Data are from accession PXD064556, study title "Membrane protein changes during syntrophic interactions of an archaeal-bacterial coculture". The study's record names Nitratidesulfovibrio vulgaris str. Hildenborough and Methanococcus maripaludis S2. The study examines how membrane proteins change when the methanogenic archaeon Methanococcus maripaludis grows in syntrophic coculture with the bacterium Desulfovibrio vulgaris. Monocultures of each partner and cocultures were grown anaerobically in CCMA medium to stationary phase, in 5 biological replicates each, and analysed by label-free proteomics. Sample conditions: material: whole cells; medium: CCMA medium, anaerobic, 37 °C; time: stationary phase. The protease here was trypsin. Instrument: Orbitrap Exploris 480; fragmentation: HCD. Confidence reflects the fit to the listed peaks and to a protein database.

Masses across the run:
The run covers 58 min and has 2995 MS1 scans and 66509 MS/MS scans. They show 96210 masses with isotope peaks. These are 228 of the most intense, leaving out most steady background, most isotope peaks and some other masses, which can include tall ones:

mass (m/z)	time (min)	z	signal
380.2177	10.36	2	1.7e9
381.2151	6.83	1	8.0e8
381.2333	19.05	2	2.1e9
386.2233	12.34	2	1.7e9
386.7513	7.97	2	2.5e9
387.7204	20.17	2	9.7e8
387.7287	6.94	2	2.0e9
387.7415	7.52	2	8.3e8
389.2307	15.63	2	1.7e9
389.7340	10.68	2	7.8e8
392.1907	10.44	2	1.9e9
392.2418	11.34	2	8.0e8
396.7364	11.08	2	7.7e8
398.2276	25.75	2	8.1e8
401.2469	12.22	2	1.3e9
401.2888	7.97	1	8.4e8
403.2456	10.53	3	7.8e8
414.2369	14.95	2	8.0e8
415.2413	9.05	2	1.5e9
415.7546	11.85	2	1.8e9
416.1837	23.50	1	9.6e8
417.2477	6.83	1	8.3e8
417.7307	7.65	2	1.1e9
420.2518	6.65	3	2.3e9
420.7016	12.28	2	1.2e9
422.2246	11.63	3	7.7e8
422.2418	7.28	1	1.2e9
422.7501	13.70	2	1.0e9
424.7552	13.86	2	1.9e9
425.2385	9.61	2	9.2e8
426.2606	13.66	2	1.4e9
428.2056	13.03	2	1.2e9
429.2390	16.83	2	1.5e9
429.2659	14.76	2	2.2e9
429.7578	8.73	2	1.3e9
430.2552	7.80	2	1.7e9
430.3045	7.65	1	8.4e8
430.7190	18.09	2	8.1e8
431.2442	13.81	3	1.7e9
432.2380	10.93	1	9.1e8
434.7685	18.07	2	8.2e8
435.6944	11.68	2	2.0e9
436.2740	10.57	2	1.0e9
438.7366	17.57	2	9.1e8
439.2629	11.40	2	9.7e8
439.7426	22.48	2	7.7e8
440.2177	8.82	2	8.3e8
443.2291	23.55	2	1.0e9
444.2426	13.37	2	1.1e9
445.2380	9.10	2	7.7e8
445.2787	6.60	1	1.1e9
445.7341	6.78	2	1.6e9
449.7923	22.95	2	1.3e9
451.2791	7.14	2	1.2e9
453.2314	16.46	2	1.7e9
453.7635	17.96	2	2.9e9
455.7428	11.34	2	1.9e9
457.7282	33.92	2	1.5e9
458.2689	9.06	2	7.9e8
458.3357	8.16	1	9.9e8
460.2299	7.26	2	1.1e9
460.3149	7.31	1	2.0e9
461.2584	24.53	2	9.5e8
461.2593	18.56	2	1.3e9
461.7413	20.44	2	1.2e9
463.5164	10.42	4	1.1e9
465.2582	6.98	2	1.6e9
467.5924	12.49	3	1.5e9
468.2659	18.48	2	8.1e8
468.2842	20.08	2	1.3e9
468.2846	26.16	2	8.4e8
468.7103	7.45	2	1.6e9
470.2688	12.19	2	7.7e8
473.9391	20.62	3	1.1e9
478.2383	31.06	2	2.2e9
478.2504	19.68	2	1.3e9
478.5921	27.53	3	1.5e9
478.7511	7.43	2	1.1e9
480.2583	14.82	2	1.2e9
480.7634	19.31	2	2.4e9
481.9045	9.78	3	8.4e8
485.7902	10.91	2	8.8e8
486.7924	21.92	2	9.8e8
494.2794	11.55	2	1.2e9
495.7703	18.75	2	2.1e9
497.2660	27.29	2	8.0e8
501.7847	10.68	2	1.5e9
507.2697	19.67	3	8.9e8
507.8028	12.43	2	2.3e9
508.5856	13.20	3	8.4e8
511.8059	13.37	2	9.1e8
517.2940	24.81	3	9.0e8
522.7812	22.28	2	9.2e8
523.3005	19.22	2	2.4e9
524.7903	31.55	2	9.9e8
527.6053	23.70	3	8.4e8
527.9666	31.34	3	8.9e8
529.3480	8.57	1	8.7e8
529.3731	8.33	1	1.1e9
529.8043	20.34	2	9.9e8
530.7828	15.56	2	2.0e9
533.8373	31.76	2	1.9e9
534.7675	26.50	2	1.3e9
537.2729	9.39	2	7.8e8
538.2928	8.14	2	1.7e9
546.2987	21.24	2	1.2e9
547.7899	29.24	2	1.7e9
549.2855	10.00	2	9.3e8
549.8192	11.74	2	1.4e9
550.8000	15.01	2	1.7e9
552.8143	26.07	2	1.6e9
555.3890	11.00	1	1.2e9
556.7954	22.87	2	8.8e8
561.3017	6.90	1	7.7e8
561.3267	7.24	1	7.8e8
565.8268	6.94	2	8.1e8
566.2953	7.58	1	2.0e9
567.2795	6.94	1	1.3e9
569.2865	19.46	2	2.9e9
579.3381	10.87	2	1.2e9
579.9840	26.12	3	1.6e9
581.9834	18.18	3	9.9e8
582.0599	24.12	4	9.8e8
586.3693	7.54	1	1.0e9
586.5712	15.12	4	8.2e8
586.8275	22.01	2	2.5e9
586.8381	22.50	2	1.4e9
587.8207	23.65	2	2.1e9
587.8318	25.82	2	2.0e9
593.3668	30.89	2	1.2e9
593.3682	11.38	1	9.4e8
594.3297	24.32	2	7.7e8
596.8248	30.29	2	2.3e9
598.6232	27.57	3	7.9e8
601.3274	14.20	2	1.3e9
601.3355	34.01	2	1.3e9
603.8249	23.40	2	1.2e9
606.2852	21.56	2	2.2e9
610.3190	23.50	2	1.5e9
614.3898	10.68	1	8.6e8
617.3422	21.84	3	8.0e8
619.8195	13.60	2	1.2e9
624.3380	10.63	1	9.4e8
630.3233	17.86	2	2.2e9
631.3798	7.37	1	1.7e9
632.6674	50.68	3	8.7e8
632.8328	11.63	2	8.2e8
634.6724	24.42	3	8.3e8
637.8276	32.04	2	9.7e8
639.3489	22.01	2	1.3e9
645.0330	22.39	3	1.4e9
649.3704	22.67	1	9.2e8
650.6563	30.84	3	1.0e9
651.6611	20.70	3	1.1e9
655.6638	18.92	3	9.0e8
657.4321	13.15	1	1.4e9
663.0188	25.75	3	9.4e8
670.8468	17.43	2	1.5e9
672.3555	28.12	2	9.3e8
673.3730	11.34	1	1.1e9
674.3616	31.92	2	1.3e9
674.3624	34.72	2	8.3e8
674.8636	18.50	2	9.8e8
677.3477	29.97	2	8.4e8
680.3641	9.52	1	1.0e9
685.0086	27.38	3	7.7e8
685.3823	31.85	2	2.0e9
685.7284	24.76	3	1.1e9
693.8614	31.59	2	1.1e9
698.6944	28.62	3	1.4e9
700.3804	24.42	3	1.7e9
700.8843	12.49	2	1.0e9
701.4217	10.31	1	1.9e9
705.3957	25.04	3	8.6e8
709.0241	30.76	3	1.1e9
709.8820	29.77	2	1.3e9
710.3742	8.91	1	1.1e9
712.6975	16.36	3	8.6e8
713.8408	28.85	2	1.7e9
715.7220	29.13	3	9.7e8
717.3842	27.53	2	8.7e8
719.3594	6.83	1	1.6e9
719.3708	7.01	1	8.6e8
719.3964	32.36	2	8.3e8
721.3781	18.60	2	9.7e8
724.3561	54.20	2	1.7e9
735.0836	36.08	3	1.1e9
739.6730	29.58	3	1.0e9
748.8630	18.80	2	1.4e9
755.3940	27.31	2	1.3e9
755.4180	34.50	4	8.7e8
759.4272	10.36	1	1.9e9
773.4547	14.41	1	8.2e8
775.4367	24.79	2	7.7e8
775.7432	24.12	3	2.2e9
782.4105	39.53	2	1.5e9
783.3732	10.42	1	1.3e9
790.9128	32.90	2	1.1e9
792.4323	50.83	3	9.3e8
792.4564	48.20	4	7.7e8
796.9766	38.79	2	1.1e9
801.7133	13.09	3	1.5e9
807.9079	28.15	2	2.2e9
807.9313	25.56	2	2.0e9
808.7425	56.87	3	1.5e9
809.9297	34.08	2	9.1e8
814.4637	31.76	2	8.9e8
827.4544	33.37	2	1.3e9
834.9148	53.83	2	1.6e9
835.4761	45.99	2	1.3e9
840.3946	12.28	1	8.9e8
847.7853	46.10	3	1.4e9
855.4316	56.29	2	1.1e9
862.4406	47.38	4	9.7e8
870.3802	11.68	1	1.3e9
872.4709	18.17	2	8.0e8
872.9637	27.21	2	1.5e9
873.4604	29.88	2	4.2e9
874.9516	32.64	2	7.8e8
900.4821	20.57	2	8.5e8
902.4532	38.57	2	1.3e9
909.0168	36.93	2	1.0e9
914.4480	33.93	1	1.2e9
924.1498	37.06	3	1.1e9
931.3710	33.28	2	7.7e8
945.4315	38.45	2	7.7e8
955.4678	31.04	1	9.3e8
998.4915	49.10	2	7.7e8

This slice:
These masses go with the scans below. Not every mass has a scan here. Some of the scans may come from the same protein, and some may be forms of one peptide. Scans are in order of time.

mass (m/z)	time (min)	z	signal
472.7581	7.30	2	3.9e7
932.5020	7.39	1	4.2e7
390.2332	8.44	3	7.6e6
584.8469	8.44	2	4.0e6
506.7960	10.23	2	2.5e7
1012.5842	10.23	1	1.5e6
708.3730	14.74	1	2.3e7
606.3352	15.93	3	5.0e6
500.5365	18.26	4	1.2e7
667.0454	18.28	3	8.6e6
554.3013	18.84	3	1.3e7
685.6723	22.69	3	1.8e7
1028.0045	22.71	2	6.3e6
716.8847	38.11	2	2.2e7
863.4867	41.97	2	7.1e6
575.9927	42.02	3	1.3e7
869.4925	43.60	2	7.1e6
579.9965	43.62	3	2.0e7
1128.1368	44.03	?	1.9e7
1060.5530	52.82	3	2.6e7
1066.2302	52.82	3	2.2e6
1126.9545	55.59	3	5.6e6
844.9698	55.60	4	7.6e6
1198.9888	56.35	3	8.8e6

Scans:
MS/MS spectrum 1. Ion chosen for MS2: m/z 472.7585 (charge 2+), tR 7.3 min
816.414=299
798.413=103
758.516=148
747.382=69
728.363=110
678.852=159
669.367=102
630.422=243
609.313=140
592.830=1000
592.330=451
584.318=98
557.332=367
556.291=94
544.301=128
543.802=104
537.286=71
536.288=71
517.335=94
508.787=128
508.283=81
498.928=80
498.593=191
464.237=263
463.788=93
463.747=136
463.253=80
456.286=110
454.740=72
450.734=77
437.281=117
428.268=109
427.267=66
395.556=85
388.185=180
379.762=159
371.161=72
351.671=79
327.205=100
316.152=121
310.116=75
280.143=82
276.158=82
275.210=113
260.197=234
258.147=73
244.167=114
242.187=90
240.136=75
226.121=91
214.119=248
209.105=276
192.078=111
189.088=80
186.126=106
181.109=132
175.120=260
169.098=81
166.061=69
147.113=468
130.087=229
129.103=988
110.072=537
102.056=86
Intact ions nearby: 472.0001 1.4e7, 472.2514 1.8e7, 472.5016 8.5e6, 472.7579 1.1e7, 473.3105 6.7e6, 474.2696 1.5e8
Ions assigned: 147.11 = y1 +K, 276.16 = y2 +E, 557.33 = y5 +PAL, 816.41 = y8 +GSD, 186.13 = b2 +KG, 388.19 = b4 +SD, 669.37 = b7 +PAL, 798.41 = b8 +E, 129.10 = y1-H2O, 130.09 = y1-NH3, 258.15 = y2-H2O, 169.10 = b2-NH3, 371.16 = b4-NH3, 463.75 = precursor-H2O(2+), 464.24 = precursor-NH3(2+), 102.06 = imm E
Interpretation: KGSDPALEK
Est. probability: 99%

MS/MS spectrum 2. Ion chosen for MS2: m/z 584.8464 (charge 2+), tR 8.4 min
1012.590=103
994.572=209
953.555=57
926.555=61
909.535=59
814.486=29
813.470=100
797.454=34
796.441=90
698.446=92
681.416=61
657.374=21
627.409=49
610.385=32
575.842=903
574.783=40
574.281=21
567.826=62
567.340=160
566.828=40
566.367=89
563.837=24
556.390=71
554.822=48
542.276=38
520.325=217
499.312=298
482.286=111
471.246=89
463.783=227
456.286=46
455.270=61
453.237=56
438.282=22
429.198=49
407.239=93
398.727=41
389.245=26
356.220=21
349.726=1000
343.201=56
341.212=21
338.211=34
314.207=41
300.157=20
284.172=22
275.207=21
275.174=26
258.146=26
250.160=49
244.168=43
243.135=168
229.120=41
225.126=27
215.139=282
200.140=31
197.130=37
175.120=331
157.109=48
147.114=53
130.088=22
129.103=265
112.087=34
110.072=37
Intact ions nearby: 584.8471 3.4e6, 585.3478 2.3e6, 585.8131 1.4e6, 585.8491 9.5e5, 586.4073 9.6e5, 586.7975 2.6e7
Ions assigned: 175.12 = y1 +R, 499.31 = y4 +PAR, 627.41 = y5 +K, 314.21 = y5(2+), 698.45 = y6 +A, 349.73 = y6(2+), 813.47 = y7 +D, 407.24 = y7(2+), 926.56 = y8 +I, 463.78 = y8(2+), 520.33 = y9(2+) +I, 243.14 = b2 +EI, 356.22 = b3 +I, 471.25 = b4 +D, 994.57 = b9, 157.11 = y1-H2O, 482.29 = y4-NH3, 610.39 = y5-NH3, 681.42 = y6-NH3, 341.21 = y6-NH3(2+), 796.44 = y7-NH3, 398.73 = y7-NH3(2+), 909.54 = y8-NH3, 455.27 = y8-NH3(2+), 225.13 = b2-H2O, 338.21 = b3-H2O, 453.24 = b4-H2O, 215.14 = a2, 575.84 = precursor-H2O(2+), 200.14 = internal AK, 229.12 = internal ID, 300.16 = internal IDA, 112.09 = imm R-NH3
Interpretation: EIIDAKPARR
Est. probability: 99%

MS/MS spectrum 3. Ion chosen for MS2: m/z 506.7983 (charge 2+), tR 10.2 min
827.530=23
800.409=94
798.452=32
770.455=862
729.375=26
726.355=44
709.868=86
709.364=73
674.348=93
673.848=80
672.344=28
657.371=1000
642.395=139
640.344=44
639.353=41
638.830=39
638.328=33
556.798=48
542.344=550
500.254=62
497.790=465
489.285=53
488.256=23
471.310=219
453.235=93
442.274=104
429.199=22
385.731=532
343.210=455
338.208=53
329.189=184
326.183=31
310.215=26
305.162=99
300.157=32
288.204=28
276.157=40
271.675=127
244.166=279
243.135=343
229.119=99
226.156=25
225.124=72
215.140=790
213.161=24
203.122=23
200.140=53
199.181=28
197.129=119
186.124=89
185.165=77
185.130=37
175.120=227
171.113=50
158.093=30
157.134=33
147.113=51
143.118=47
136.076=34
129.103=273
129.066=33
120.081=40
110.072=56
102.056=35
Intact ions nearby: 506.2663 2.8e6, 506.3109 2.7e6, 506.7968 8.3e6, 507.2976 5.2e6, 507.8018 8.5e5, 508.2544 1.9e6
Compared with scan 2, the neutral mass is about 156.10 Da lighter. Recurring here: scan 2's b2 and y1. Moved by the same mass, divided by the ion's charge: scan 2's y4 to 343.21 (y3 here), y5 to 471.31 (y4 here), y6 to 542.34 (y5 here), y6(2+) to 271.68 (y5(2+) here), y7 to 657.37 (y6 here).
Ions assigned: 175.12 = y1 +R, 343.21 = y3 +PA, 471.31 = y4 +K, 542.34 = y5 +A, 271.68 = y5(2+), 657.37 = y6 +D, 329.19 = y6(2+), 770.46 = y7 +I, 385.73 = y7(2+), 442.27 = y8(2+) +I, 243.14 = b2 +EI, 158.09 = y1-NH3, 326.18 = y3-NH3, 639.35 = y6-H2O, 640.34 = y6-NH3, 225.12 = b2-H2O, 338.21 = b3-H2O, 453.24 = b4-H2O, 102.06 = a1, 215.14 = a2, 497.79 = precursor-H2O(2+), 200.14 = internal AK, 226.16 = internal KP, 229.12 = internal ID, 300.16 = internal IDA
Interpretation: EIIDAKPAR
Est. probability: 99%

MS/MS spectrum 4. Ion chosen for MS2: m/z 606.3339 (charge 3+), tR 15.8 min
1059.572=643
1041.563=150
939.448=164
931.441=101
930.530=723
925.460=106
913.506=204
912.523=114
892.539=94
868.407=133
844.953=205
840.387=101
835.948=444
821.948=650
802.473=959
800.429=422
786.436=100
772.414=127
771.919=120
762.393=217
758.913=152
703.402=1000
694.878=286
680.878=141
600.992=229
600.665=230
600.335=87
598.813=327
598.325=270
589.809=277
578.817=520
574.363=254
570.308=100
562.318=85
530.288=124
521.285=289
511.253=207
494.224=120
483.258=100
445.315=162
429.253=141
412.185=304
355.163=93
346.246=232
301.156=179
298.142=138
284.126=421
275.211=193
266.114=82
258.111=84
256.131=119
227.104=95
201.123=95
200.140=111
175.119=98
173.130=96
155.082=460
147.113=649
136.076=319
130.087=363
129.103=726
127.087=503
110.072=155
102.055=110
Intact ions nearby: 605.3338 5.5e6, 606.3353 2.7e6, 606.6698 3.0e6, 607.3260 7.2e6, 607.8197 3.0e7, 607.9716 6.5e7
Ions assigned: 147.11 = y1 +K, 429.25 = y5, 892.54 = y9, 762.39 = b8, 925.46 = b9 +Y, 589.81 = b11(2+) +PR, 694.88 = b13(2+) +PL, 771.92 = b15(2+) +PG, 800.43 = b16(2+) +G, 835.95 = b17(2+) +A, 129.10 = y1-H2O, 130.09 = y1-NH3, 200.14 = y2-H2O, 201.12 = y2-NH3, 772.41 = y16-H2O(2+), 821.95 = y17-H2O(2+), 600.34 = precursor-H2O(3+), 600.67 = precursor-NH3(3+), 136.08 = imm Y
Interpretation: RVTAGYGGYPRPLPGGAK
Est. probability: 90%

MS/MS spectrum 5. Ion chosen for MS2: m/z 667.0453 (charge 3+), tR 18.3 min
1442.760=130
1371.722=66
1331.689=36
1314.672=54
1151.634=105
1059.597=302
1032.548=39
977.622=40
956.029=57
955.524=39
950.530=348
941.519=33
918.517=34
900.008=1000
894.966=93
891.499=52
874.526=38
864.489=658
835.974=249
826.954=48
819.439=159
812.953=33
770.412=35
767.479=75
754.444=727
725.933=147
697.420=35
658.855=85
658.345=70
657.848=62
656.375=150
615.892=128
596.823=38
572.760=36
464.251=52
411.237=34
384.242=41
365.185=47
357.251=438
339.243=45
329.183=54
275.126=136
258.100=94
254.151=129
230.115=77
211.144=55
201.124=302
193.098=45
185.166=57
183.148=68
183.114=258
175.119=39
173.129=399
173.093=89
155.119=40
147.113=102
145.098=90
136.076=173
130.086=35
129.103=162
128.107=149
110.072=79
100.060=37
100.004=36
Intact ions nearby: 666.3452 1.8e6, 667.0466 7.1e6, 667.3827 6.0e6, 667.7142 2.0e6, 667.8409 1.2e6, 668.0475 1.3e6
Ions assigned: 147.11 = y1 +K, 357.25 = y3 +PI, 767.48 = y8, 384.24 = y8(2+), 977.62 = y10 +PL, 615.89 = y12(2+) +PR, 697.42 = y13(2+) +Y, 725.93 = y14(2+) +G, 754.44 = y15(2+) +G, 835.97 = y16(2+) +Y, 864.49 = y17(2+) +G, 900.01 = y18(2+) +A, 950.53 = y19(2+) +T, 201.12 = b2 +VT, 329.18 = b4 +AG, 129.10 = y1-H2O, 130.09 = y1-NH3, 339.24 = y3-H2O, 891.50 = y18-NH3(2+), 941.52 = y19-H2O(2+), 183.11 = b2-H2O, 254.15 = b3-H2O, 173.13 = a2, 145.10 = internal TA-CO, 173.09 = internal TA, 183.15 = internal PL-CO, 211.14 = internal PL, 230.12 = internal TAG, 411.24 = internal PGGAK, 136.08 = imm Y
Interpretation: VTAGYGGYPRPLPGGAKPIK
Est. probability: 99%

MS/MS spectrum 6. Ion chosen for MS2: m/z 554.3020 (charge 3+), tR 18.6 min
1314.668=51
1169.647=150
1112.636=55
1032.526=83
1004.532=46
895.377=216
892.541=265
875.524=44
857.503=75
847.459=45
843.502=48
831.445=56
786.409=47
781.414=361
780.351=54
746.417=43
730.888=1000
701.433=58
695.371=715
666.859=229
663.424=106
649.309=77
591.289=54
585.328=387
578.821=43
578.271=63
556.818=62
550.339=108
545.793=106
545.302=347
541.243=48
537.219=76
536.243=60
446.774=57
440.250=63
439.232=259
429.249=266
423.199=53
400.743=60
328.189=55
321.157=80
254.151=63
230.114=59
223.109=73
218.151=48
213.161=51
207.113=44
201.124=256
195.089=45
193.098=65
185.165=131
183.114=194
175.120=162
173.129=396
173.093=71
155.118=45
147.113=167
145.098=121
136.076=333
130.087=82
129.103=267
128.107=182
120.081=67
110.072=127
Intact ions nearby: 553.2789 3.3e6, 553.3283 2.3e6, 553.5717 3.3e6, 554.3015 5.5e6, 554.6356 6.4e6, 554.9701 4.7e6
Relative to scan 4, this peptide measures about 156.10 Da lighter. Shared peaks include that scan's y1, y5 and y9.
Ions assigned: 147.11 = y1 +K, 218.15 = y2 +A, 429.25 = y5 +PGG, 892.54 = y9, 446.77 = y9(2+), 1112.64 = y11 +GY, 556.82 = y11(2+), 1169.65 = y12 +G, 585.33 = y12(2+), 666.86 = y13(2+) +Y, 695.37 = y14(2+) +G, 730.89 = y15(2+) +A, 781.41 = y16(2+) +T, 201.12 = b2 +VT, 129.10 = y1-H2O, 130.09 = y1-NH3, 183.11 = b2-H2O, 254.15 = b3-H2O, 173.13 = a2, 145.10 = internal TA-CO, 173.09 = internal TA, 230.11 = internal TAG, 136.08 = imm Y
Interpretation: VTAGYGGYPRPLPGGAK
Est. probability: 99%

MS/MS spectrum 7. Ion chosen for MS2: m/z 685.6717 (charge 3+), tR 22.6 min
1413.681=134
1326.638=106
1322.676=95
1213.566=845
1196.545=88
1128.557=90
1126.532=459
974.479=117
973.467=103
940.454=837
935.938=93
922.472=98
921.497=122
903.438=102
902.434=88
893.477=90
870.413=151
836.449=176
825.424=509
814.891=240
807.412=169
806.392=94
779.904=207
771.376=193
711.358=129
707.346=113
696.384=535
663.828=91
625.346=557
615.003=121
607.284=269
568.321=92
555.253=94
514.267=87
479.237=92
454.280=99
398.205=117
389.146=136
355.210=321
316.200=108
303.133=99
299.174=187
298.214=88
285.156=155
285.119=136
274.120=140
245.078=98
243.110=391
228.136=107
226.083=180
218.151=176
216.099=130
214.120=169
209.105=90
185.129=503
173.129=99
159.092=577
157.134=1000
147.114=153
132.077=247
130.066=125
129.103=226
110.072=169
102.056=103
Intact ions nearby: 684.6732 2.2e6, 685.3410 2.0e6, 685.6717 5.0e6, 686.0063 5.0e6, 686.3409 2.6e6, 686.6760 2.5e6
Ions assigned: 147.11 = y1 +K, 218.15 = y2 +A, 355.21 = y3 +H, 454.28 = y4 +V, 568.32 = y5 +N, 625.35 = y6 +G, 696.38 = y7 +A, 825.42 = y8 +E, 940.45 = y9 +D, 1126.53 = y10 +W, 1213.57 = y11 +S, 607.28 = y11(2+), 1326.64 = y12 +I, 663.83 = y12(2+), 1413.68 = y13 +S, 707.35 = y13(2+), 771.38 = y15(2+) +GA, 814.89 = y16(2+) +S, 935.94 = y18(2+) +NQ, 185.13 = b2 +AL, 299.17 = b3 +N, 514.27 = b5 +QS, 129.10 = y1-H2O, 807.41 = y8-H2O, 555.25 = y10-NH3(2+), 1196.55 = y11-NH3, 870.41 = y17-NH3(2+), 157.13 = a2, 209.11 = internal HA, 214.12 = internal NV, 216.10 = internal QS, 228.14 = internal LN, 243.11 = internal NQ, 245.08 = internal DE, 274.12 = internal SW, 303.13 = internal SGAS, 389.15 = internal SWD, 102.06 = imm E, 110.07 = imm H, 159.09 = imm W
Interpretation: ALNQSGASISWDEAGNVHAK
Est. probability: 99%

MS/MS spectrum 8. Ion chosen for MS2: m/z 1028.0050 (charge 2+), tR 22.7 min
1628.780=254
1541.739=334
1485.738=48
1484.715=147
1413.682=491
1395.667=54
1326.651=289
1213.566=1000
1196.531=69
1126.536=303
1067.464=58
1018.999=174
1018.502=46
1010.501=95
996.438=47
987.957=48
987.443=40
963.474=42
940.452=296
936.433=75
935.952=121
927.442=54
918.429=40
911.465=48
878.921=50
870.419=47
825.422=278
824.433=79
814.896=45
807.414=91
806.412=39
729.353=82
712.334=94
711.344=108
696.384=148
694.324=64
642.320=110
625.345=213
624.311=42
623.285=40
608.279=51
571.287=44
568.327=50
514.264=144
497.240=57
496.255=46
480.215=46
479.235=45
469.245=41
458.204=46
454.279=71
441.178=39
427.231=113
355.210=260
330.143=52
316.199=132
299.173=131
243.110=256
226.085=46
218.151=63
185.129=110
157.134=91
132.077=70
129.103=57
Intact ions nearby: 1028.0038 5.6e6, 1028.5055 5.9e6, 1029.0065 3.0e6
The same neutral mass as scan 7, in a different charge state and at about the same time. Recurring here: scan 7's y8, y9, y10, y11, y12, y13, y16(2+) and y18(2+).
Ions assigned: 218.15 = y2 +AK, 355.21 = y3 +H, 454.28 = y4 +V, 568.33 = y5 +N, 625.35 = y6 +G, 696.38 = y7 +A, 825.42 = y8 +E, 940.45 = y9 +D, 1126.54 = y10 +W, 1213.57 = y11 +S, 1326.65 = y12 +I, 1413.68 = y13 +S, 1484.72 = y14 +A, 1541.74 = y15 +G, 1628.78 = y16 +S, 814.90 = y16(2+), 878.92 = y17(2+) +Q, 935.95 = y18(2+) +N, 185.13 = b2 +AL, 299.17 = b3 +N, 427.23 = b4 +Q, 514.26 = b5 +S, 571.29 = b6 +G, 642.32 = b7 +A, 729.35 = b8 +S, 129.10 = y1-H2O, 807.41 = y8-H2O, 1196.53 = y11-NH3, 1395.67 = y13-H2O, 496.26 = b5-H2O, 497.24 = b5-NH3, 624.31 = b7-H2O, 711.34 = b8-H2O, 712.33 = b8-NH3, 824.43 = b9-H2O, 911.47 = b10-H2O, 157.13 = a2, 1019.00 = precursor-H2O(2+), 243.11 = internal NQ, 330.14 = internal NQS
Interpretation: ALNQSGASISWDEAGNVHAK
Est. probability: 99%

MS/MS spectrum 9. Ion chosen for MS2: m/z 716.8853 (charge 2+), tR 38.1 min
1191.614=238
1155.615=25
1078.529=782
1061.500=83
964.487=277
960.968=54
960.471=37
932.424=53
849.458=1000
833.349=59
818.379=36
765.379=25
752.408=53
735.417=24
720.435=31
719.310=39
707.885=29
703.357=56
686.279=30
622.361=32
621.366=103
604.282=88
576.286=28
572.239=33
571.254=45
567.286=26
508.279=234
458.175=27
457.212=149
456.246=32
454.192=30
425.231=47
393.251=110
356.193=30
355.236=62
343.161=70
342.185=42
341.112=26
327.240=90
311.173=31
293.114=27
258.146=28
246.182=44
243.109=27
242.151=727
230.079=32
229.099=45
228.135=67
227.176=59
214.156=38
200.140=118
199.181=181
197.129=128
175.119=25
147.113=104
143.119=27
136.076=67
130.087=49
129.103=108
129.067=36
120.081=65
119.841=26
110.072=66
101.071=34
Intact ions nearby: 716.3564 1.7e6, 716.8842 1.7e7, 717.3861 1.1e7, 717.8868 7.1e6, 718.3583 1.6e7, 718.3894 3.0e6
Ions assigned: 147.11 = y1 +K, 246.18 = y2 +V, 393.25 = y3 +F, 508.28 = y4 +D, 621.37 = y5 +I, 752.41 = y6 +M, 849.46 = y7 +P, 425.23 = y7(2+), 964.49 = y8 +D, 1078.53 = y9 +N, 1191.61 = y10 +I, 129.07 = b2 +GA, 242.15 = b3 +L, 355.24 = b4 +I, 129.10 = y1-H2O, 130.09 = y1-NH3, 1061.50 = y9-NH3, 101.07 = a2, 214.16 = a3, 327.24 = a4, 199.18 = internal LI-CO, 200.14 = internal IN-CO, 227.18 = internal LI, 228.14 = internal IN, 230.08 = internal ND, 342.19 = internal PMI, 343.16 = internal IND, 456.25 = internal LIND, 457.21 = internal DPMI, 458.18 = internal NDPM, 604.28 = internal PMIDF, 703.36 = internal PMIDFV, 120.08 = imm F
Interpretation: GALINDPMIDFVK
Est. probability: 99%

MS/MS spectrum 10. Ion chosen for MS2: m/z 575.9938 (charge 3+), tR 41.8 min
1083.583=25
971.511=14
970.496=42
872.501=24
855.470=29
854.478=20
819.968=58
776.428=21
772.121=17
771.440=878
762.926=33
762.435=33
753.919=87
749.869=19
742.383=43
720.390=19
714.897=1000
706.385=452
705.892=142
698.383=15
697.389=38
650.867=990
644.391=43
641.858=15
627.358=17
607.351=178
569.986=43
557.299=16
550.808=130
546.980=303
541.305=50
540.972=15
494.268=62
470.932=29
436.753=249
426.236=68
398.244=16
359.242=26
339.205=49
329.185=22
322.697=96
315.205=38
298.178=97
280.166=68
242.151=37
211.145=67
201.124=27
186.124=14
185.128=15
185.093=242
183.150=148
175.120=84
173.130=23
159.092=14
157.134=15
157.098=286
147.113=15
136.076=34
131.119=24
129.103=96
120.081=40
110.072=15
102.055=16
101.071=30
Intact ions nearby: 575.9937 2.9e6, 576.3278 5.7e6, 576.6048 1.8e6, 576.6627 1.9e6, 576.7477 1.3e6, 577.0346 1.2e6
Ions assigned: 175.12 = y1 +R, 359.24 = y3 +LA, 644.39 = y5 +RE, 322.70 = y5(2+), 872.50 = y7 +ID, 436.75 = y7(2+), 494.27 = y8(2+) +D, 550.81 = y9(2+) +L, 607.35 = y10(2+) +L, 650.87 = y11(2+) +S, 714.90 = y12(2+) +Q, 771.44 = y13(2+) +L, 819.97 = y14(2+) +P, 546.98 = y14(3+), 185.09 = b2 +SP, 298.18 = b3 +L, 426.24 = b4 +Q, 776.43 = b14(2+), 627.36 = y5-NH3, 742.38 = y6-NH3, 855.47 = y7-NH3, 970.50 = y8-NH3, 1083.58 = y9-NH3, 641.86 = y11-H2O(2+), 705.89 = y12-H2O(2+), 706.39 = y12-NH3(2+), 762.44 = y13-H2O(2+), 762.93 = y13-NH3(2+), 280.17 = b3-H2O, 157.10 = a2, 398.24 = a4, 569.99 = precursor-H2O(3+), 157.13 = internal LA-CO, 173.13 = internal SL-CO, 183.15 = internal PL-CO, 185.13 = internal LA, 201.12 = internal SL, 211.15 = internal PL, 242.15 = internal LQ, 329.19 = internal LQS, 339.21 = internal PLQ, 101.07 = imm Q, 102.06 = imm E
Interpretation: SPLQSLLDIDRELAR
Est. probability: 99%

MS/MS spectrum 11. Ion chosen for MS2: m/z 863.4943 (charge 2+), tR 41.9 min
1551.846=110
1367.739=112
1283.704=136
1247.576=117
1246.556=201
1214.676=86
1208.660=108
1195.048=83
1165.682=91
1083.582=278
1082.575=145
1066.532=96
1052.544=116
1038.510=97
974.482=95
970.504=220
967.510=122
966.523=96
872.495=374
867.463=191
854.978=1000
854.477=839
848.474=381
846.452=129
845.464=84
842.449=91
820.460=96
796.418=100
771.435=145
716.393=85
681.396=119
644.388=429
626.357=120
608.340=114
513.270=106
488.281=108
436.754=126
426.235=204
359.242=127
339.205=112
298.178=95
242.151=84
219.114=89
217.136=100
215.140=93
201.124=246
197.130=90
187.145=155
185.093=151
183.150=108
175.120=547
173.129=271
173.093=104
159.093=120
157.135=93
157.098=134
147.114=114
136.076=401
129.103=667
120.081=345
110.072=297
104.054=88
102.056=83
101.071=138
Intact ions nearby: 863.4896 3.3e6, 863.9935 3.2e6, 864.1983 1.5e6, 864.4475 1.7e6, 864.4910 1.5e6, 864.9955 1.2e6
The same neutral mass as scan 10, at another charge and at about the same time. The peaks in common include scan 10's b3, b4, y1, y3, y5, y7, y7(2+) and y13(2+).
Ions assigned: 175.12 = y1 +R, 359.24 = y3 +LA, 488.28 = y4 +E, 644.39 = y5 +R, 872.50 = y7 +ID, 436.75 = y7(2+), 771.44 = y13(2+), 185.09 = b2 +SP, 298.18 = b3 +L, 426.24 = b4 +Q, 513.27 = b5 +S, 626.36 = b6 +L, 854.48 = b8 +LD, 1082.58 = b10 +ID, 1367.74 = b12 +RE, 1551.85 = b14 +LA, 970.50 = y8-NH3, 1083.58 = y9-NH3, 1283.70 = y11-NH3, 608.34 = b6-H2O, 157.10 = a2, 854.98 = precursor-NH3(2+), 173.13 = internal SL-CO, 201.12 = internal SL, 242.15 = internal LQ, 339.21 = internal PLQ, 101.07 = imm Q, 102.06 = imm E
Interpretation: SPLQSLLDIDRELAR
Est. probability: 90%

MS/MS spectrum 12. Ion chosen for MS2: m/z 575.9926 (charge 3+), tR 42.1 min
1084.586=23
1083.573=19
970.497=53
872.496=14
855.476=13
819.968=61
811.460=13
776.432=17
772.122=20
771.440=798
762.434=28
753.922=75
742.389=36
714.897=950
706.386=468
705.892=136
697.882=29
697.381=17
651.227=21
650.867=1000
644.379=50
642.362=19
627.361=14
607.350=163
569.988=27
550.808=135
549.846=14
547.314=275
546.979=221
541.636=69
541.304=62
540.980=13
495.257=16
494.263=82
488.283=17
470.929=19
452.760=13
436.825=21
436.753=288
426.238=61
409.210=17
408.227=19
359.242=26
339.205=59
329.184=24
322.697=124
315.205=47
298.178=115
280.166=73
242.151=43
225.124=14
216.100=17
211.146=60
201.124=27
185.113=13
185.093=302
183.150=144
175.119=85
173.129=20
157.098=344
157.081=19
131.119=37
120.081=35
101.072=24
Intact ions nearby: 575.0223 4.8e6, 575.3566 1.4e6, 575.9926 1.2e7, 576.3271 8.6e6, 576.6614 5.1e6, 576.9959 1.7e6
Same precursor as scan 10 and at about the same time. Recurring here: scan 10's y8(2+), y9(2+), y10(2+), y11(2+), y12(2+), y13(2+), y14(2+) and y14(3+).
Ions assigned: 175.12 = y1 +R, 359.24 = y3 +LA, 488.28 = y4 +E, 322.70 = y5(2+) +R, 872.50 = y7 +ID, 436.75 = y7(2+), 494.26 = y8(2+) +D, 550.81 = y9(2+) +L, 607.35 = y10(2+) +L, 650.87 = y11(2+) +S, 714.90 = y12(2+) +Q, 771.44 = y13(2+) +L, 819.97 = y14(2+) +P, 546.98 = y14(3+), 185.09 = b2 +SP, 298.18 = b3 +L, 426.24 = b4 +Q, 776.43 = b14(2+), 627.36 = y5-NH3, 742.39 = y6-NH3, 855.48 = y7-NH3, 970.50 = y8-NH3, 1083.57 = y9-NH3, 705.89 = y12-H2O(2+), 706.39 = y12-NH3(2+), 762.43 = y13-H2O(2+), 811.46 = y14-NH3(2+), 280.17 = b3-H2O, 408.23 = b4-H2O, 409.21 = b4-NH3, 495.26 = b5-H2O, 157.10 = a2, 569.99 = precursor-H2O(3+), 173.13 = internal SL-CO, 183.15 = internal PL-CO, 201.12 = internal SL, 211.15 = internal PL, 216.10 = internal QS, 242.15 = internal LQ, 329.18 = internal LQS, 339.21 = internal PLQ, 101.07 = imm Q, 547.31 = y14(3+)+i, 1084.59 = y9-NH3+i
Interpretation: SPLQSLLDIDRELAR
Est. probability: 99%

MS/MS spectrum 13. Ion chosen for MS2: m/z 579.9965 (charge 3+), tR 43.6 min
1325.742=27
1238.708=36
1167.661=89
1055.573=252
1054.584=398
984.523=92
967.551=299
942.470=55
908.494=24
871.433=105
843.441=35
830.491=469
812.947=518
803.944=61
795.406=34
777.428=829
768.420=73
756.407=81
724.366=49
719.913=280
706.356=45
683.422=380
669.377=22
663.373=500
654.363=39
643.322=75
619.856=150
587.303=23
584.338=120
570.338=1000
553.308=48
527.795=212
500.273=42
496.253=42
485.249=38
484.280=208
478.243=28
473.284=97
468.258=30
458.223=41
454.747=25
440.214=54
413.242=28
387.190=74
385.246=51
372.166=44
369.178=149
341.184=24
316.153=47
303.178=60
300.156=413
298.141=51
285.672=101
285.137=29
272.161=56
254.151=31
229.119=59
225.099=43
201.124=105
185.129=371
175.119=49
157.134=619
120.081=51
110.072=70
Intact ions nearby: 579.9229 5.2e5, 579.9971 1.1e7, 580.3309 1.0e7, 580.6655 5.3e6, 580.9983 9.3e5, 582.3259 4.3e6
Ions assigned: 175.12 = y1 +R, 303.18 = y3 +GA, 473.28 = y5 +GL, 570.34 = y6 +P, 285.67 = y6(2+), 683.42 = y7 +L, 830.49 = y8 +F, 967.55 = y9 +H, 484.28 = y9(2+), 1054.58 = y10 +S, 527.80 = y10(2+), 1167.66 = y11 +L, 584.34 = y11(2+), 1238.71 = y12 +A, 619.86 = y12(2+), 1325.74 = y13 +S, 663.37 = y13(2+), 719.91 = y14(2+) +L, 777.43 = y15(2+) +D, 812.95 = y16(2+) +A, 185.13 = b2 +LA, 300.16 = b3 +D, 413.24 = b4 +L, 500.27 = b5 +S, 908.49 = b9, 454.75 = b9(2+), 654.36 = y13-H2O(2+), 768.42 = y15-H2O(2+), 803.94 = y16-H2O(2+), 157.13 = a2, 272.16 = a3, 385.25 = a4, 201.12 = internal LS, 225.10 = internal SH, 229.12 = internal DL, 285.14 = internal HF, 298.14 = internal DLS-H2O, 316.15 = internal DLS, 372.17 = internal SHF, 387.19 = internal ADLS, 485.25 = internal LSHF, 110.07 = imm H, 120.08 = imm F
Interpretation: LADLSALSHFLPGLGAR
Est. probability: 99%

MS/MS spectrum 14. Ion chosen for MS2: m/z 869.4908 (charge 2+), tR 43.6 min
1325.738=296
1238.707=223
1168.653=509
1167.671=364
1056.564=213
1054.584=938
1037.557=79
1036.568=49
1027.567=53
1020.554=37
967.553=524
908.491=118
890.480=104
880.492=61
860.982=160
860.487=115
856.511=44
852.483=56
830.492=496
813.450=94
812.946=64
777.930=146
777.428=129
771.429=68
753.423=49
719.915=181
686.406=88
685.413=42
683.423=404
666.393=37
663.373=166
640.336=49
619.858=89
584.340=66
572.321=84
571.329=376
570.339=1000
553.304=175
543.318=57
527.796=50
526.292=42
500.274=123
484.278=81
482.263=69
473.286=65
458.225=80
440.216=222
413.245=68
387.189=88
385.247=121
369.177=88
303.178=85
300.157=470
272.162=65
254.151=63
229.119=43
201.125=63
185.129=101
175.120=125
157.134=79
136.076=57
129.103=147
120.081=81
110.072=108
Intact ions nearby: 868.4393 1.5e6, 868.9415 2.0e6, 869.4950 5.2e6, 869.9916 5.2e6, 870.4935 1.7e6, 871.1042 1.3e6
Same neutral mass as scan 13, in a different charge state and at about the same time. Shared peaks include that scan's y11(2+), y12, y12(2+), y13, y13(2+), y14(2+), y15(2+) and y16(2+).
Ions assigned: 175.12 = y1 +R, 303.18 = y3 +GA, 473.29 = y5 +GL, 570.34 = y6 +P, 683.42 = y7 +L, 830.49 = y8 +F, 967.55 = y9 +H, 484.28 = y9(2+), 1054.58 = y10 +S, 527.80 = y10(2+), 1167.67 = y11 +L, 584.34 = y11(2+), 1238.71 = y12 +A, 619.86 = y12(2+), 1325.74 = y13 +S, 663.37 = y13(2+), 719.92 = y14(2+) +L, 777.43 = y15(2+) +D, 812.95 = y16(2+) +A, 185.13 = b2 +LA, 300.16 = b3 +D, 413.25 = b4 +L, 500.27 = b5 +S, 771.43 = b8 +ALS, 908.49 = b9 +H, 1036.57 = y10-H2O, 482.26 = b5-H2O, 553.30 = b6-H2O, 753.42 = b8-H2O, 890.48 = b9-H2O, 157.13 = a2, 272.16 = a3, 385.25 = a4, 880.49 = a9, 860.49 = precursor-H2O(2+), 860.98 = precursor-NH3(2+), 201.13 = internal LS, 229.12 = internal DL, 387.19 = internal ADLS, 110.07 = imm H, 120.08 = imm F, 777.93 = y15(2+)+i, 813.45 = y16(2+)+i
Interpretation: LADLSALSHFLPGLGAR
Est. probability: 99%

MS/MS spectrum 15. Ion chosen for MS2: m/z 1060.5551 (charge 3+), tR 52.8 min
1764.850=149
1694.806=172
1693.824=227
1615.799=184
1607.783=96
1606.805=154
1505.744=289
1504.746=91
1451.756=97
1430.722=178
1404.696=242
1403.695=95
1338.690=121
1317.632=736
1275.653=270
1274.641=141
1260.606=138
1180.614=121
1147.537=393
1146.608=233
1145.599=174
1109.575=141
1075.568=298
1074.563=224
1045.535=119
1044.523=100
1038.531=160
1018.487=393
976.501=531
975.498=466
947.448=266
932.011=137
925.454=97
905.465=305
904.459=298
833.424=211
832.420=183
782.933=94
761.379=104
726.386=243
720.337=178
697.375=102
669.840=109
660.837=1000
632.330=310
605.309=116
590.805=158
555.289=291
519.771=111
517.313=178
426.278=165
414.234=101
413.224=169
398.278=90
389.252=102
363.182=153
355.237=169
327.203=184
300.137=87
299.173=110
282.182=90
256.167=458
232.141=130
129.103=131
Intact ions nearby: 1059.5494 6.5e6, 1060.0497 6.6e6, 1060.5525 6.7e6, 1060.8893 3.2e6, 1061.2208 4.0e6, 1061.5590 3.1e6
Ions assigned: 389.25 = y3 +LTR, 517.31 = y5 +GA, 632.33 = y6 +D, 761.38 = y7 +E, 832.42 = y8 +A, 947.45 = y9 +D, 1018.49 = y10 +A, 1147.54 = y11 +E, 1260.61 = y12 +L, 1317.63 = y13 +G, 1430.72 = y14 +L, 1615.80 = y16 +GQ, 300.14 = b3 +MPA, 413.22 = b4 +L, 925.45 = b10, 1038.53 = b11 +L, 1109.58 = b12 +A, 1180.61 = b13 +A, 1338.69 = b15 +TG, 1451.76 = b16 +L, 282.18 = internal PAL, 299.17 = internal LGQ, 327.20 = internal ALAA
Interpretation: MPALPAGTDALAATGLLGQLGLEADAEDGALTR
Est. probability: 95%
Likely interfering peptide: GVVVASTTEEAVAALDEIMGR (2+), giving 232.14 = y2, 256.17 = b3, 355.24 = b4, 363.18 = y3, 605.31 = y5, 720.34 = y6, 833.42 = y7, 904.46 = y8, 975.50 = y9, 1044.52 = b11, 1074.56 = y10, 1145.60 = y11, 1274.64 = y12, 1403.70 = y13, 1504.75 = y14

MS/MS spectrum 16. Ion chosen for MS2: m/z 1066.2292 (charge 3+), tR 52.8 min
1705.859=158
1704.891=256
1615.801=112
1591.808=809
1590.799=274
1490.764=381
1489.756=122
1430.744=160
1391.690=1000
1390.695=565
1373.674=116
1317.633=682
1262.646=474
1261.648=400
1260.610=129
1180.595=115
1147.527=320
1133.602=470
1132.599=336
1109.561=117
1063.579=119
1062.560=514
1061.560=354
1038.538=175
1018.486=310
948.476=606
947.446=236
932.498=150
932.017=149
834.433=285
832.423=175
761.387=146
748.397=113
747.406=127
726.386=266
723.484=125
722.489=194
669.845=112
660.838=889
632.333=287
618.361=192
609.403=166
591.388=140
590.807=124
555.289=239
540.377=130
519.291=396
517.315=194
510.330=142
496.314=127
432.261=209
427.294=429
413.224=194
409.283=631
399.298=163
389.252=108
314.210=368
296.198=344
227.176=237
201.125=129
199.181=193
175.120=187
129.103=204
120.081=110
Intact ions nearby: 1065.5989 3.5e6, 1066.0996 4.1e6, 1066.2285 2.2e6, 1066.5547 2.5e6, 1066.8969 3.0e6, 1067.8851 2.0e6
Ions assigned: 175.12 = y1 +R, 389.25 = y3 +LT, 517.32 = y5 +GA, 632.33 = y6 +D, 761.39 = y7 +E, 832.42 = y8 +A, 947.45 = y9 +D, 1018.49 = y10 +A, 1147.53 = y11 +E, 1260.61 = y12 +L, 1317.63 = y13 +G, 1615.80 = y16 +GQL, 413.22 = b4, 1062.56 = y22-H2O(2+), 1262.65 = y26-H2O(2+)
Interpretation: MPALP[+15.9949]AGTDALAATGLLGQLGLEADAEDGALTR with an M+1 precursor
Est. probability: 85%

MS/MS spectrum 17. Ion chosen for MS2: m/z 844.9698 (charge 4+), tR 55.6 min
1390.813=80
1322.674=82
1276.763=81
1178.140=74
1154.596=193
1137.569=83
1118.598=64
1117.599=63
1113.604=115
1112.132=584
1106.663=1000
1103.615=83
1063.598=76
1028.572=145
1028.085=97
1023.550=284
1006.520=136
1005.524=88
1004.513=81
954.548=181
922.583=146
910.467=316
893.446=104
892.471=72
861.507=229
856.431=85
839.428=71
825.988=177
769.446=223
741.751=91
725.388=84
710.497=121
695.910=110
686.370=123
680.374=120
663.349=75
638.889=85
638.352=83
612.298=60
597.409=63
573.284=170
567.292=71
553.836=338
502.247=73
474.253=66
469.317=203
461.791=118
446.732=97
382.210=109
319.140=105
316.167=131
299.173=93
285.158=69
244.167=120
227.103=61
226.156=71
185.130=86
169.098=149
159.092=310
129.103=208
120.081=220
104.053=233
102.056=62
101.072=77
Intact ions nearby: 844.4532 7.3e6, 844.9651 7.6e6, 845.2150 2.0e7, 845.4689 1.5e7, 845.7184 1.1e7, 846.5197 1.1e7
Ions assigned: 244.17 = y2 +PK, 469.32 = y4 +PK, 597.41 = y5 +K, 710.50 = y6 +L, 922.58 = y8 +PD, 461.79 = y8(2+), 1106.66 = y10 +PS, 553.84 = y10(2+), 1276.76 = y12 +GL, 638.89 = y12(2+), 1390.81 = y13 +N, 695.91 = y13(2+), 769.45 = y14(2+) +F, 825.99 = y15(2+) +L, 861.51 = y16(2+) +A, 954.55 = y17(2+) +W, 1028.09 = y18(2+) +F, 1063.60 = y19(2+) +A, 1112.13 = y20(2+) +P, 741.75 = y20(3+), 185.13 = b2 +LA, 299.17 = b3 +N, 567.29 = b6 +PGN, 680.37 = b7 +I, 910.47 = b9 +TE, 1023.55 = b10 +L, 1154.60 = b11 +M, 1322.67 = b13 +PA, 129.10 = y1-H2O, 226.16 = y2-H2O, 1103.62 = y20-NH3(2+), 663.35 = b7-NH3, 893.45 = b9-NH3, 1006.52 = b10-NH3, 1137.57 = b11-NH3, 169.10 = internal PA, 285.16 = internal GNI, 316.17 = internal PAF, 319.14 = internal FNG, 382.21 = internal PGNI, 502.25 = internal PAFW, 573.28 = internal PAFWA, 612.30 = internal PGNITE, 638.35 = internal PSPDLK, 686.37 = internal PAFWAL, 102.06 = imm E, 104.05 = imm M, 120.08 = imm F, 159.09 = imm W
Interpretation: LANPGNITELMPAFWALFNGLPSPDLKPKPK
Est. probability: 90%

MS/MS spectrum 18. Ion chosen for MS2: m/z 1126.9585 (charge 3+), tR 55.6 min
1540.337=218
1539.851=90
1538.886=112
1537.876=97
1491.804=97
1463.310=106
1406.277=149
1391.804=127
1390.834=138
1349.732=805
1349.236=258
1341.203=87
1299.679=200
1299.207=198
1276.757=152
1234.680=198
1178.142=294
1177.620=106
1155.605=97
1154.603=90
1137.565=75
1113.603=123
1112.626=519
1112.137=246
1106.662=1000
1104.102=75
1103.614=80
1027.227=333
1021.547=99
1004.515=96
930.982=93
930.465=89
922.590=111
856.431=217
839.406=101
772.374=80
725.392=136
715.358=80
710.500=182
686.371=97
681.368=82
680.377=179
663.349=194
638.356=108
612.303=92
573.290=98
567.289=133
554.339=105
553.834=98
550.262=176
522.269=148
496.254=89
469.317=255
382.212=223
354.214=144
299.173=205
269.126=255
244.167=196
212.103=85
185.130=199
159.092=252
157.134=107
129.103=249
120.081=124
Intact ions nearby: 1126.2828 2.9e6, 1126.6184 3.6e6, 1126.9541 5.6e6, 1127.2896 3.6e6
Ions assigned: 244.17 = y2 +PK, 469.32 = y4 +PK, 710.50 = y6 +LK, 922.59 = y8 +PD, 1106.66 = y10 +PS, 553.83 = y10(2+), 1276.76 = y12 +GL, 1391.80 = y13 +N[+0.9840], 1538.89 = y14 +F, 1112.63 = y20(2+), 1178.14 = y21(2+) +M, 1234.68 = y22(2+) +L, 1299.21 = y23(2+) +E, 1349.73 = y24(2+) +T, 1406.28 = y25(2+) +I, 1463.31 = y26(2+) +N, 1491.80 = y27(2+) +G, 1540.34 = y28(2+) +P, 1027.23 = y28(3+), 185.13 = b2 +LA, 299.17 = b3 +N, 567.29 = b6 +PGN, 680.38 = b7 +I, 1154.60 = b11, 129.10 = y1-H2O, 1103.61 = y20-H2O(2+), 1104.10 = y20-NH3(2+), 1341.20 = y24-NH3(2+), 550.26 = b6-NH3, 663.35 = b7-NH3, 1137.57 = b11-NH3, 157.13 = a2, 212.10 = internal NP, 269.13 = internal NPG, 382.21 = internal PGNI, 573.29 = internal PAFWA, 612.30 = internal PGNITE, 638.36 = internal PSPDLK, 686.37 = internal PAFWAL, 120.08 = imm F, 159.09 = imm W, 554.34 = y10(2+)+i, 1155.61 = b11+i
Interpretation: LANPGNITELMPAFWALFN[+0.9840]GLPSPDLKPKPK with an M+1 precursor
Est. probability: 90%

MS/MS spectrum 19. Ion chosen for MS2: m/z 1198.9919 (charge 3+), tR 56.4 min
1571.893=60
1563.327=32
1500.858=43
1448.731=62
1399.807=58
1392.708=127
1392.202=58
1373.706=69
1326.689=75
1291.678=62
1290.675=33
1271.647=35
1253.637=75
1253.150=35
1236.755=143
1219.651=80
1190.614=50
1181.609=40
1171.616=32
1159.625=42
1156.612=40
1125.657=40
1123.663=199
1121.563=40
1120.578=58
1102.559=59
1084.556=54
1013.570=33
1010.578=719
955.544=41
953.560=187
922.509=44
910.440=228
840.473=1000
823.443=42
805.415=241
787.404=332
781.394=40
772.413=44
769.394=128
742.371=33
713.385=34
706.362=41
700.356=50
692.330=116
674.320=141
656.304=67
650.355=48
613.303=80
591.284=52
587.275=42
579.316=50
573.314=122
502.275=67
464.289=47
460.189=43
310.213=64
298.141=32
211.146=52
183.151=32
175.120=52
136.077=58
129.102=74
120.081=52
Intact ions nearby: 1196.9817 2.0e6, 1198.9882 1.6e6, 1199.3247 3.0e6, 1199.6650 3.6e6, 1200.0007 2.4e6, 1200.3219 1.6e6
Ions assigned: 175.12 = y1 +R, 502.28 = y5, 573.31 = y6 +A, 840.47 = y9 +PAV, 953.56 = y10 +L, 1010.58 = y11 +G, 1123.66 = y12 +L, 1236.76 = y13 +L, 1399.81 = y14 +Y, 1500.86 = y15 +T, 1571.89 = y16 +A, 591.28 = b6, 692.33 = b7 +T, 805.42 = b8 +I, 1102.56 = b11 +PAE, 823.44 = y9-NH3, 674.32 = b7-H2O, 787.40 = b8-H2O, 183.15 = internal IP-CO, 211.15 = internal IP, 298.14 = internal PAE, 310.21 = internal PLV, 579.32 = internal PAEPAL, 613.30 = internal PALAME, 136.08 = imm Y
Interpretation: ITSGTMTIPAEPALAMEPLVATYLLGLPAVAGGNVR
Est. probability: 90%

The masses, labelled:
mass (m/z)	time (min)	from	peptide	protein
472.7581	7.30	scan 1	KGSDPALEK	5-enolpyruvylshikimate-3-phosphate synthase-like protein (A0A0H3A940)
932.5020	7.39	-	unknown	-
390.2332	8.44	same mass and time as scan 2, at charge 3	EIIDAKPARR	5-enolpyruvylshikimate-3-phosphate synthase-like protein (A0A0H3A940)
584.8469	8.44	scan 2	EIIDAKPARR	5-enolpyruvylshikimate-3-phosphate synthase-like protein (A0A0H3A940)
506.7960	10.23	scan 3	EIIDAKPAR	5-enolpyruvylshikimate-3-phosphate synthase-like protein (A0A0H3A940)
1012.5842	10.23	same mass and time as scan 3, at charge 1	EIIDAKPAR	5-enolpyruvylshikimate-3-phosphate synthase-like protein (A0A0H3A940)
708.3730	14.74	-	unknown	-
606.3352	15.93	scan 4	RVTAGYGGYPRPLPGGAK	rpl44e
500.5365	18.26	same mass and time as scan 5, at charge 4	VTAGYGGYPRPLPGGAKPIK	rpl44e
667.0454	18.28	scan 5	VTAGYGGYPRPLPGGAKPIK	rpl44e
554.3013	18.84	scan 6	VTAGYGGYPRPLPGGAK	rpl44e
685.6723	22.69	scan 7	ALNQSGASISWDEAGNVHAK	5-enolpyruvylshikimate-3-phosphate synthase-like protein (A0A0H3A940)
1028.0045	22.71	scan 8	ALNQSGASISWDEAGNVHAK	5-enolpyruvylshikimate-3-phosphate synthase-like protein (A0A0H3A940)
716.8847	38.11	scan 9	GALINDPMIDFVK	5-enolpyruvylshikimate-3-phosphate synthase-like protein (A0A0H3A940)
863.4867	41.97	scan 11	SPLQSLLDIDRELAR	5-enolpyruvylshikimate-3-phosphate synthase-like protein (A0A0H3A940)
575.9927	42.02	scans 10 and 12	SPLQSLLDIDRELAR	5-enolpyruvylshikimate-3-phosphate synthase-like protein (A0A0H3A940)
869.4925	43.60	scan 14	LADLSALSHFLPGLGAR	5-enolpyruvylshikimate-3-phosphate synthase-like protein (A0A0H3A940)
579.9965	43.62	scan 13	LADLSALSHFLPGLGAR	5-enolpyruvylshikimate-3-phosphate synthase-like protein (A0A0H3A940)
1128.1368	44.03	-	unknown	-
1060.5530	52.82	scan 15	MPALPAGTDALAATGLLGQLGLEADAEDGALTR	5-enolpyruvylshikimate-3-phosphate synthase-like protein (A0A0H3A940)
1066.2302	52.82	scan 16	MPALP[+15.9949]AGTDALAATGLLGQLGLEADAEDGALTR with an M+1 precursor	5-enolpyruvylshikimate-3-phosphate synthase-like protein (A0A0H3A940)
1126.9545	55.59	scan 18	LANPGNITELMPAFWALFN[+0.9840]GLPSPDLKPKPK with an M+1 precursor	5-enolpyruvylshikimate-3-phosphate synthase-like protein (A0A0H3A940)
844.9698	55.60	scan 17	LANPGNITELMPAFWALFNGLPSPDLKPKPK	5-enolpyruvylshikimate-3-phosphate synthase-like protein (A0A0H3A940)
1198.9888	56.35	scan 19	ITSGTMTIPAEPALAMEPLVATYLLGLPAVAGGNVR	5-enolpyruvylshikimate-3-phosphate synthase-like protein (A0A0H3A940)

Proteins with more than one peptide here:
- Scans 1, 2, 3, 7, 8, 9, 10, 11, 12, 13, 14, 15, 16, 17, 18 and 19: 10 peptides of 5-enolpyruvylshikimate-3-phosphate synthase-like protein (Dvul_2138, A0A0H3A940, Nitratidesulfovibrio vulgaris). These scans cover residues 77-91, 108-116, 200-232, 277-293, 380-415, 490-522 and 555-595 of its 600 residues.
- Scans 4, 5 and 6: 3 peptides of Large ribosomal subunit protein eL42 (rpl44e, Q6LWK0, Methanococcus maripaludis). These scans cover residues 42-62 of its 93 residues.